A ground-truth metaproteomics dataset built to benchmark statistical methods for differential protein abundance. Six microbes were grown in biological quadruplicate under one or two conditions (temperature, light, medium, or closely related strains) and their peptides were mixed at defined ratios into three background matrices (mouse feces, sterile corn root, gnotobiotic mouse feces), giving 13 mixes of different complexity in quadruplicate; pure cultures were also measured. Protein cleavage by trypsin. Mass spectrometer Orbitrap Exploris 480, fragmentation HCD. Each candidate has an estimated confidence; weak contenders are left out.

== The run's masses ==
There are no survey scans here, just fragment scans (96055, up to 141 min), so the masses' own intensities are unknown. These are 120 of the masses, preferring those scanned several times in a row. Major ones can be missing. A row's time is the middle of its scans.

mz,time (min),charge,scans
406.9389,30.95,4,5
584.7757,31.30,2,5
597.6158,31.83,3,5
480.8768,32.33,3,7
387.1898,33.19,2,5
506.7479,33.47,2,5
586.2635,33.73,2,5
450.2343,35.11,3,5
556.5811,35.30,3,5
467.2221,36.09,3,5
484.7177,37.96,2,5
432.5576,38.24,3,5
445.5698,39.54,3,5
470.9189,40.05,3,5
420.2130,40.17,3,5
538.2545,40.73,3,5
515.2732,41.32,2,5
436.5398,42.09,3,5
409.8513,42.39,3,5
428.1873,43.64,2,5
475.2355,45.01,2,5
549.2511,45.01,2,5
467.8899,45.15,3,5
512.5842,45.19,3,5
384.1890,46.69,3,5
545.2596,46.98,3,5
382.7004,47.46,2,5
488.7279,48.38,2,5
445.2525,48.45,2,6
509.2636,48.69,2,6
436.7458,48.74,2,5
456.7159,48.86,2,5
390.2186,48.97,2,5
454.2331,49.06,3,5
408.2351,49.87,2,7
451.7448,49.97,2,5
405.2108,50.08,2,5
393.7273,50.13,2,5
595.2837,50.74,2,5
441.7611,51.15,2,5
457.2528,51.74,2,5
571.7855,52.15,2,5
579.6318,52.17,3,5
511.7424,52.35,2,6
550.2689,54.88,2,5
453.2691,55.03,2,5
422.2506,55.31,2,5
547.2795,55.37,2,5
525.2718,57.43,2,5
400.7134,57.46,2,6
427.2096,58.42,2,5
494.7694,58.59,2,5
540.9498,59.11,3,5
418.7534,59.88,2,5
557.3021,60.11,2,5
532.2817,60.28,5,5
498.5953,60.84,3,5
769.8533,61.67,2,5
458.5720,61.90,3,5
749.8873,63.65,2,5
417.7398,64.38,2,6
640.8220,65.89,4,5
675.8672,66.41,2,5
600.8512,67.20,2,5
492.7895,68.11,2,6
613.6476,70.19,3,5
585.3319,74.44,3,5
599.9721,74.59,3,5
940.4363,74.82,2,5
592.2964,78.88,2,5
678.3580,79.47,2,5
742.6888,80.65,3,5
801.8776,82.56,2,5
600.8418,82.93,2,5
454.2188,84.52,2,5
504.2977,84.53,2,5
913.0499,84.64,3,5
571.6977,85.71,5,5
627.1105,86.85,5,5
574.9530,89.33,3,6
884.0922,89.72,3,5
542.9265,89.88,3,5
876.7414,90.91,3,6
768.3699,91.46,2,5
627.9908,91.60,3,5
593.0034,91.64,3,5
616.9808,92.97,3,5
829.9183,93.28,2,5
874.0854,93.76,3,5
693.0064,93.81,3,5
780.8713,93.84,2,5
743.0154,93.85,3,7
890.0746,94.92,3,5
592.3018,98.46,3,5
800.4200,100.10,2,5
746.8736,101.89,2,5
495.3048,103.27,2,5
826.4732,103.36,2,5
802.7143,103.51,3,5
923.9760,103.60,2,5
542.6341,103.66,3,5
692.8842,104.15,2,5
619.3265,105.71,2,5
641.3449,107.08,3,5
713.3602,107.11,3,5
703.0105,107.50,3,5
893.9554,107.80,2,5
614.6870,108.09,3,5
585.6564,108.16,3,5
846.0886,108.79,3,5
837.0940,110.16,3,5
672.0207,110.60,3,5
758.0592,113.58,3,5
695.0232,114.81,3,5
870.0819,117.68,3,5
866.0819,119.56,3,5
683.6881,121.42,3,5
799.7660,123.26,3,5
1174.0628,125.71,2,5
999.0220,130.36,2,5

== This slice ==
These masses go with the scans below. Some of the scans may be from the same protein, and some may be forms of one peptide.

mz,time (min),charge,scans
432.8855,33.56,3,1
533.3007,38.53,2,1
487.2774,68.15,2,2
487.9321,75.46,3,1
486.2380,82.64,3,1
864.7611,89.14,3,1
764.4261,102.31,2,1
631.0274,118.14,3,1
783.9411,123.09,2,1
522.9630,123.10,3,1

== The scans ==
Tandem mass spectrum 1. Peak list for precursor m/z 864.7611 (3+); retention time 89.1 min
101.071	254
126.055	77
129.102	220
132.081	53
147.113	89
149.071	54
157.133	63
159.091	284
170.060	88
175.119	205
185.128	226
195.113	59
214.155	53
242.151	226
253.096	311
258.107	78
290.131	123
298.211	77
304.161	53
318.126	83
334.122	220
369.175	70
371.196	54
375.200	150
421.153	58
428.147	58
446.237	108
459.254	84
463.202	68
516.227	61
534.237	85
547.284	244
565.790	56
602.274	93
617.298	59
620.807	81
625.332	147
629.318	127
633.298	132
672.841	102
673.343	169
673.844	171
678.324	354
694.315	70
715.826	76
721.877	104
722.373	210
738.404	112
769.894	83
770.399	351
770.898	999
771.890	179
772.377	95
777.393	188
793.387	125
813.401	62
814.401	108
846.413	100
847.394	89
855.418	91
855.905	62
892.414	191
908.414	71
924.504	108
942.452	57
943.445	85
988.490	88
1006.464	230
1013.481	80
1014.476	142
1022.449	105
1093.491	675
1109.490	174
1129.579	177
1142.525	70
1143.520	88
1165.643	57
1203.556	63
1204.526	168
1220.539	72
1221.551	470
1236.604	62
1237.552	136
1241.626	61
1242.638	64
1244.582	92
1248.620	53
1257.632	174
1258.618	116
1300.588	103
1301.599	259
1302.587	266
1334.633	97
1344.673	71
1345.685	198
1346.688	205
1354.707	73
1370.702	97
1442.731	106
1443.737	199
Interpretation: unassigned
Part of the spectrum fits: WM[Oxidation]SLVKPAAEQIQSNDVMTAAER, 3+, precursor 864.43. Ions: y1 at 175.119, y2 at 304.161, b2 at 334.122, y3 at 375.200, b3 at 421.153, y4 at 446.237, b4 at 534.237, y5 at 547.284, y6 at 678.324, y7 at 777.393, y8 at 892.414, y9 at 1006.464, y10 at 1093.491, b10 at 1129.579, y11 at 1221.551, b11 at 1257.632, y12 at 1334.633

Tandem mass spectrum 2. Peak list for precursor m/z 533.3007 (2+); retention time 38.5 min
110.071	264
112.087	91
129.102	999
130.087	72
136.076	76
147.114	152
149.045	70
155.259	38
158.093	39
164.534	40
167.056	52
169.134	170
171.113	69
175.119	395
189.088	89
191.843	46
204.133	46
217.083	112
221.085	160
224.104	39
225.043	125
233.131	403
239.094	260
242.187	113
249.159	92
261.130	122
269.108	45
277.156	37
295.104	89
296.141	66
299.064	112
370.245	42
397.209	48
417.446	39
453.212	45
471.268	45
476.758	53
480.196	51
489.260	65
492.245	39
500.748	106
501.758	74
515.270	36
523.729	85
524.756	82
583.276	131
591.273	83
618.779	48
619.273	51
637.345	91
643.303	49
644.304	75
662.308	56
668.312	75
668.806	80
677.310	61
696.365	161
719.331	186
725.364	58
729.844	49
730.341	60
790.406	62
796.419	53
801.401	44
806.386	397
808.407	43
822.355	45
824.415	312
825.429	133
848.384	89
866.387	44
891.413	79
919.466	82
Interpretation: LKQLGESYK
Confidence in the match: 0.90
From: Conserved hypothetical exported protein (RL1804, Q1MIB1, Rhizobium johnstonii)
Explained peaks: y1-H2O at 129.102, y1-NH3 at 130.087, imm. Y at 136.076, y1 at 147.114, b2 at 242.187, b3 at 370.245, y3 at 397.209, y8^2 at 476.758, y5 at 583.276, y6 at 696.365, y7 at 824.415

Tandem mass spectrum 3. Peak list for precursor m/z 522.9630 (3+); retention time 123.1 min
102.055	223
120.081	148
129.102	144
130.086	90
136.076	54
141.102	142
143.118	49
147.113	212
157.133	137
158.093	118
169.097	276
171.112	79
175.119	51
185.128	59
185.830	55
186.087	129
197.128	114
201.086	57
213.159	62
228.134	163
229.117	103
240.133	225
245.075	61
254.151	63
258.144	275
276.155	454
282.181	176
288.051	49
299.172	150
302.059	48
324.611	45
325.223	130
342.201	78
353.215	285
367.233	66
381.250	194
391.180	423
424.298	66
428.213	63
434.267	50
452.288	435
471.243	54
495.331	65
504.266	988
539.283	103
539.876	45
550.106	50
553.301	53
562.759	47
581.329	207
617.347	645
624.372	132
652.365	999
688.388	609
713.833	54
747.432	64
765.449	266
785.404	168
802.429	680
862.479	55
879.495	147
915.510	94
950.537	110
Interpretation: APAIVAEINALLDEK
Confidence in the match: 0.98
From: Thiamine-phosphate pyrophosphorylase like protein (thiE2, Q1MC02, Rhizobium johnstonii)
Explained peaks: imm. E at 102.055, y1-H2O at 129.102, y1-NH3 at 130.086, a2 at 141.102, VA-CO internal at 143.118, y1 at 147.113, AI-CO internal at 157.133, NA-CO internal at 158.093, b2 at 169.097, VA internal at 171.112, AI internal at 185.128, NA internal at 186.087, AE internal at 201.086, IV internal at 213.159, IN internal at 228.134, LD internal at 229.117, b3 at 240.133, DE internal at 245.075, y2-H2O at 258.144, y2 at 276.155, PAI internal at 282.181, INA internal at 299.172, a4 at 325.223, LLD internal at 342.201, b4 at 353.215, PAIV internal at 381.250, y3 at 391.180, AEIN internal at 428.213, b5 at 452.288, LLDE internal at 471.243, y4 at 504.266, PAIVAE internal at 581.329, y5 at 617.347, a7 at 624.372, b7 at 652.365, y6 at 688.388, b8-H2O at 747.432, b8 at 765.449, y7-NH3 at 785.404, y7 at 802.429, b9 at 879.495, y8 at 915.510, b10 at 950.537

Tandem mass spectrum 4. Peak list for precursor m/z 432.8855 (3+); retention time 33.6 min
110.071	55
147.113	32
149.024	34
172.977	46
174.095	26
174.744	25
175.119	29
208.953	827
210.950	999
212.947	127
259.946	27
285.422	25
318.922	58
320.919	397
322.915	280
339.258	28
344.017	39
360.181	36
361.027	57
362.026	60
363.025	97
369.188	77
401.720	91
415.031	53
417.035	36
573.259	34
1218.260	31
Interpretation: no peptide assigned

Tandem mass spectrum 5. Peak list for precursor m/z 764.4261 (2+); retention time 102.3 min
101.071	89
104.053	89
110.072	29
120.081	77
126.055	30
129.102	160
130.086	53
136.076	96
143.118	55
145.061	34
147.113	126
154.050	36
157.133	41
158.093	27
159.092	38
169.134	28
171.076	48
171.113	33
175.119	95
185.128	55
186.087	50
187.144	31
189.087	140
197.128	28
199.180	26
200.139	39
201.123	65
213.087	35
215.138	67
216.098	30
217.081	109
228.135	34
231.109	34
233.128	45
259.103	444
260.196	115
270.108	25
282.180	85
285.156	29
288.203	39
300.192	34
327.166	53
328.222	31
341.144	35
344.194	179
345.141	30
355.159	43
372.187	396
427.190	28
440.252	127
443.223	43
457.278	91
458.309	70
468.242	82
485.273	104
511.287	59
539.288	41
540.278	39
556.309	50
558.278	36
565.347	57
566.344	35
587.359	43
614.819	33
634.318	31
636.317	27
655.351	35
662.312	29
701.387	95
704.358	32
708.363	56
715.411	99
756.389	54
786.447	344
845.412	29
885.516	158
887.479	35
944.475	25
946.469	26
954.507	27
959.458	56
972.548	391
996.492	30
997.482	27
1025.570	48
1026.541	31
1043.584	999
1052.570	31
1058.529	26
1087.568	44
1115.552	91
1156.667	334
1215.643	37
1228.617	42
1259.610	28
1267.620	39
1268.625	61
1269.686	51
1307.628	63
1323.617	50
Interpretation: SGNLIASVAQEGLIR
Confidence in the match: 0.99
From: Acyl-CoA thioesterase 2 (tesB, Q1MAI8, Rhizobium johnstonii)
Explained peaks: imm. Q at 101.071, VA-CO internal at 143.118, b2 at 145.061, IA-CO internal at 157.133, y1-NH3 at 158.093, VA internal at 171.113, y1 at 175.119, IA internal at 185.128, NL-CO internal at 200.139, NL internal at 228.135, a3 at 231.109, b3 at 259.103, GNL internal at 285.156, y2 at 288.203, a4 at 344.194, b4-NH3 at 355.159, b4 at 372.187, a5 at 457.278, y4 at 458.309, b5-NH3 at 468.242, b5 at 485.273, b6-NH3 at 539.288, b6 at 556.309, y6 at 715.411, y7 at 786.447, y8 at 885.516, y9 at 972.548, y10-H2O at 1025.570, y10 at 1043.584, y11 at 1156.667

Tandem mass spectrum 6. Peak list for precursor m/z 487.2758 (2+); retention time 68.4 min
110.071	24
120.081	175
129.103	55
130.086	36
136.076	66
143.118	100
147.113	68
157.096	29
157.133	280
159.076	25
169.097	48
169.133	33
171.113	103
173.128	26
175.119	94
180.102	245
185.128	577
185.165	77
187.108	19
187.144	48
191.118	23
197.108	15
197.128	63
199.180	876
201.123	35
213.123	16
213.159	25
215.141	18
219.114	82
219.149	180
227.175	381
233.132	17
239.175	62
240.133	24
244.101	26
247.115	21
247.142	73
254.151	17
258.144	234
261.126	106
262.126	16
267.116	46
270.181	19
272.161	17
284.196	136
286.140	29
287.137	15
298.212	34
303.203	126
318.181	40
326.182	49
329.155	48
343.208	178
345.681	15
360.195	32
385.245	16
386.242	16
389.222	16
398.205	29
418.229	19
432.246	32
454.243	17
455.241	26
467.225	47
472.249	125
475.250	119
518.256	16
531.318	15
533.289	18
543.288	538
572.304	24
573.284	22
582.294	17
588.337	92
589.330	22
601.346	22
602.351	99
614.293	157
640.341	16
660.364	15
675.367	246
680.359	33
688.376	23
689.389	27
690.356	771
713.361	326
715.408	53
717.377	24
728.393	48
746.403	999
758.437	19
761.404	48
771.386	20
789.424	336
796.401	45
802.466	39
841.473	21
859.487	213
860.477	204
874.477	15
Interpretation: LAVFAEPAR
Confidence in the match: 0.99
From: Thiamine-phosphate pyrophosphorylase like protein (thiE2, Q1MC02, Rhizobium johnstonii)
Explained peaks: imm. F at 120.081, a2 at 157.133, y1 at 175.119, b2 at 185.128, b3 at 284.196, AVF internal at 318.181, y3-NH3 at 326.182, y3 at 343.208, y6^2 at 345.681, y4-H2O at 454.243, y4 at 472.249, y5 at 543.288, y6 at 690.356, b7 at 728.393, y7 at 789.424
Likely co-fragmented peptide: LLASLGDGVK, 2+, precursor 486.79. Ions: y1 at 147.113, b2 at 227.175, b3 at 298.212, y3 at 303.203, b4 at 385.245, y4 at 418.229, y5 at 475.250, y6 at 588.337, y7 at 675.367, y8 at 746.403, y9 at 859.487

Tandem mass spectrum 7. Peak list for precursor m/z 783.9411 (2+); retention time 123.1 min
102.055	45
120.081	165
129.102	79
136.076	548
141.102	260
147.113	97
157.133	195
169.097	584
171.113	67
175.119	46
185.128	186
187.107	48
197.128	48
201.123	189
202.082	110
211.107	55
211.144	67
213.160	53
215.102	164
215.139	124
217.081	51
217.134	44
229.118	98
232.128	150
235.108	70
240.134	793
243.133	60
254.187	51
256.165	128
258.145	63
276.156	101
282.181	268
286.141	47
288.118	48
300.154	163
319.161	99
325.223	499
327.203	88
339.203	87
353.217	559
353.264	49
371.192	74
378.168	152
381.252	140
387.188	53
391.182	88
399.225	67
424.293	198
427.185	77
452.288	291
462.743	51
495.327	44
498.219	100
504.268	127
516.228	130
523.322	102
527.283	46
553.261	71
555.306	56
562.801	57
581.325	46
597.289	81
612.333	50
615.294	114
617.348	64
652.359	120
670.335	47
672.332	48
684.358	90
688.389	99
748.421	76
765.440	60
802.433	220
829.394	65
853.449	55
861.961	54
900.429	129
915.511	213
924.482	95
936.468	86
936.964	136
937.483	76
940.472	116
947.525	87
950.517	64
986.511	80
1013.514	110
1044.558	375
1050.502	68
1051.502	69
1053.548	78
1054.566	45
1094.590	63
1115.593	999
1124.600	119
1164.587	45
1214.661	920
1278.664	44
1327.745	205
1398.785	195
Same neutral mass as scan 3, at another charge and at about the same time. Recurring here: that scan's y1, y2, y3, y4, y5, y6, y7 and y8.
Interpretation: APAIVAEINALLDEK
Confidence in the match: 0.99
From: Thiamine-phosphate pyrophosphorylase like protein (thiE2, Q1MC02, Rhizobium johnstonii)
Explained peaks: imm. E at 102.055, y1-H2O at 129.102, a2 at 141.102, y1 at 147.113, AI-CO internal at 157.133, b2 at 169.097, VA internal at 171.113, AI internal at 185.128, IV internal at 213.160, EI-CO internal at 215.139, b3 at 240.134, EI internal at 243.133, y2-H2O at 258.145, y2 at 276.156, PAI internal at 282.181, VAE internal at 300.154, a4 at 325.223, b4 at 353.217, PAIV internal at 381.252, y3 at 391.182, a5 at 424.293, b5 at 452.288, a6 at 495.327, y4 at 504.268, b6 at 523.322, PAIVAE internal at 581.325, y5 at 617.348, b7 at 652.359, y6 at 688.389, y14^2 at 748.421, b8 at 765.440, y7 at 802.433, y8 at 915.511, b10 at 950.517, y9 at 1044.558, y10 at 1115.593, y11 at 1214.661, y12 at 1327.745, y13 at 1398.785
Likely co-fragmented peptide: EVTDAVVDAIYASNV, 2+, precursor 783.39. Ions: b2 at 229.118, y2 at 232.128, y3 at 319.161, b5 at 516.228, y5 at 553.261, b6 at 615.294, b8 at 829.394, b9 at 900.429, b10 at 1013.514

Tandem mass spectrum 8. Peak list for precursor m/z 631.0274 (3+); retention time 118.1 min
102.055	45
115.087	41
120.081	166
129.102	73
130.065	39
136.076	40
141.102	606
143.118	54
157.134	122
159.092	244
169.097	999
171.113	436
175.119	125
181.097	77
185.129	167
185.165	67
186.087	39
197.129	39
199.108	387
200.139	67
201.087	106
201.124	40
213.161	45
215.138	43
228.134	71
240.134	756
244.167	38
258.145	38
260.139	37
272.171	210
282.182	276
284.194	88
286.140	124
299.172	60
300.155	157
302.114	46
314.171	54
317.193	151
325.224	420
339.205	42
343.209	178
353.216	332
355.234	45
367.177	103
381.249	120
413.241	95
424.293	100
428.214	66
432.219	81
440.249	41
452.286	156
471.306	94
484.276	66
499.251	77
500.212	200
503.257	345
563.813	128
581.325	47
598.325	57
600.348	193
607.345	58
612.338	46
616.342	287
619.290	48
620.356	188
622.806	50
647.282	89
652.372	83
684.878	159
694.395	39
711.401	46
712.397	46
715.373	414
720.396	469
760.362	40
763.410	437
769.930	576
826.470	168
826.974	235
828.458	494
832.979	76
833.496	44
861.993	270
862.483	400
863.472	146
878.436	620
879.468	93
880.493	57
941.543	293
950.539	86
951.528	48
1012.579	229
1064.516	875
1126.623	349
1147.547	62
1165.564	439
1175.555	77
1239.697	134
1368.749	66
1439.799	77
Relative to scan 7, the neutral mass is about 324.19 Da heavier. Shared peaks include scan 7's b2, b3, b4, b5 and b7. Moved by the same mass: that scan's y1 to 471.306 (y4 here), y2 to 600.348 (y5 here), y3 to 715.373 (y6 here), y4 to 828.458 (y7 here), y5 to 941.543 (y8 here).
Interpretation: APAIVAEINALLDEKAPR
Confidence in the match: 0.99
From: Thiamine-phosphate pyrophosphorylase like protein (thiE2, Q1MC02, Rhizobium johnstonii)
Explained peaks: imm. E at 102.055, a2 at 141.102, VA-CO internal at 143.118, AI-CO internal at 157.134, b2 at 169.097, VA internal at 171.113, y1 at 175.119, AI internal at 185.129, IV-CO internal at 185.165, NA internal at 186.087, KA internal at 200.139, AE internal at 201.087, IV internal at 213.161, IN internal at 228.134, b3 at 240.134, EK internal at 258.145, y2 at 272.171, PAI internal at 282.182, INA internal at 299.172, VAE internal at 300.155, AEI internal at 314.171, a4 at 325.224, y3 at 343.209, b4 at 353.216, AIVA internal at 355.234, PAIV internal at 381.249, IVAE internal at 413.241, a5 at 424.293, AEIN internal at 428.214, b5 at 452.286, y4 at 471.306, y10^2 at 563.813, PAIVAE internal at 581.325, y5 at 600.348, y17^3 at 607.345, y11^2 at 620.356, b7 at 652.372, y12^2 at 684.878, y6 at 715.373, y13^2 at 720.396, y14^2 at 769.930, y15^2 at 826.470, y15^2 iso1 at 826.974, y7 at 828.458, y16^2 at 861.993, y8 at 941.543, b10 at 950.539, y9 at 1012.579, y10 at 1126.623, y11 at 1239.697, y12 at 1368.749, y13 at 1439.799

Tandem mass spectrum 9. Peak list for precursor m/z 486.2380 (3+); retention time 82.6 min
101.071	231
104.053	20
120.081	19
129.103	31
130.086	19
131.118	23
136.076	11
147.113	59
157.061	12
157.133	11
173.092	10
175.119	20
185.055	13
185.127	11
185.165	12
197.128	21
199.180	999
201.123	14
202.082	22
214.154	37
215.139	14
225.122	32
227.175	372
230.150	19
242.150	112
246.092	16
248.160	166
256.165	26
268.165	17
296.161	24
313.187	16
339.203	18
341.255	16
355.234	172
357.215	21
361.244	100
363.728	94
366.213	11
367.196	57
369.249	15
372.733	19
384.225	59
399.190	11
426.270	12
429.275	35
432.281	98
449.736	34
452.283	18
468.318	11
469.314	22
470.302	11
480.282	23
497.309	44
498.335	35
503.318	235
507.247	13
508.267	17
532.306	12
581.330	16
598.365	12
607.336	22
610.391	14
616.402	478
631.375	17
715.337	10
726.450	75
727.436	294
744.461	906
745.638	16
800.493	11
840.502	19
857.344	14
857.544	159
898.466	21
Interpretation: SNELDPGHVWFR
Confidence in the match: 0.55
From: LysR-family transcriptional regulator (pRL80061, Q1M9F6, Rhizobium johnstonii), if the peptide is right
Explained peaks: imm. F at 120.081, y1 at 175.119, b2-NH3 at 185.055, b2 at 202.082, y7^2 at 449.736, y8^2 at 507.247, y3 at 508.267, y4 at 607.336, y7 at 898.466
Likely co-fragmented peptide: LLQLAAITK, 2+, precursor 485.82. Ions: y1 at 147.113, b2 at 227.175, y2 at 248.160, b3 at 355.234, y3 at 361.244, y4 at 432.281, b4 at 468.318, y5 at 503.318, b6 at 610.391, y6 at 616.402, y7 at 744.461, y8 at 857.544

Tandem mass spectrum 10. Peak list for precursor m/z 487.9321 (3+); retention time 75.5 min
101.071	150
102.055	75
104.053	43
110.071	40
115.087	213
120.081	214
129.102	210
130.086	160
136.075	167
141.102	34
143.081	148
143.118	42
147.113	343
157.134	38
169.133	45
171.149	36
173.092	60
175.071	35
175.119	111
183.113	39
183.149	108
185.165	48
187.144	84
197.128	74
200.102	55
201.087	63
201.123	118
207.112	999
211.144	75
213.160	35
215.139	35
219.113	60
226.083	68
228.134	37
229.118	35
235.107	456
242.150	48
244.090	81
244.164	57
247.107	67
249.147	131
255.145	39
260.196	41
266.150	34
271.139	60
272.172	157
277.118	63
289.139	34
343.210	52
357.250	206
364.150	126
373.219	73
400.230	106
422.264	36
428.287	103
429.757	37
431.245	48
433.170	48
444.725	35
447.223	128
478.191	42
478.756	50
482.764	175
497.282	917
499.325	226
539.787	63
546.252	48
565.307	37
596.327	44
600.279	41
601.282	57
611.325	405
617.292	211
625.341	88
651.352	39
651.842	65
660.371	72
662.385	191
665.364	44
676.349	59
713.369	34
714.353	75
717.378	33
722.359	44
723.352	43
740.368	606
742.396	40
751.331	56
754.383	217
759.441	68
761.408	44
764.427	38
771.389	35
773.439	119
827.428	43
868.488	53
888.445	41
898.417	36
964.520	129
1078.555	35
Interpretation: AAQLNPIEALRHE
Confidence in the match: 0.90
From: FtsX-like permease family protein (RL2366, Q1MGR3, Rhizobium johnstonii)
Explained peaks: imm. Q at 101.071, imm. E at 102.055, imm. H at 110.071, a2 at 115.087, b2 at 143.081, b3 at 271.139, y8^2 at 482.764, y9^2 at 539.787, y10^2 at 596.327, y5 at 625.341, y11-H2O^2 at 651.352, y11-NH3^2 at 651.842, y6 at 754.383, y8 at 964.520, y9 at 1078.555

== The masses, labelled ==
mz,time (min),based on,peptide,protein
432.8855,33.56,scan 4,unlabelled,-
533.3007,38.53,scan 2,LKQLGESYK,Conserved hypothetical exported protein (Q1MIB1)
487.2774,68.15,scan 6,LAVFAEPAR,thiE2
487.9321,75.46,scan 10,AAQLNPIEALRHE,FtsX-like permease family protein (Q1MGR3)
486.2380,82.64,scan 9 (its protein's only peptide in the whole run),SNELDPGHVWFR (uncertain),"LysR-family transcriptional regulator (Q1M9F6), if the peptide is right (rests on one peptide)"
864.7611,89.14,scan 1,unlabelled,-
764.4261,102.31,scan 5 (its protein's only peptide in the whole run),SGNLIASVAQEGLIR,tesB (rests on one peptide)
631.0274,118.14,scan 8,APAIVAEINALLDEKAPR,thiE2
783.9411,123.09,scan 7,APAIVAEINALLDEK,thiE2
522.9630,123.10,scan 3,APAIVAEINALLDEK,thiE2

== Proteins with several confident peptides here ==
- Scans 3, 6, 7 and 8: 3 peptides of Thiamine-phosphate pyrophosphorylase like protein (thiE2, Q1MC02, Rhizobium johnstonii). These scans cover residues 188-214 of its 217 residues.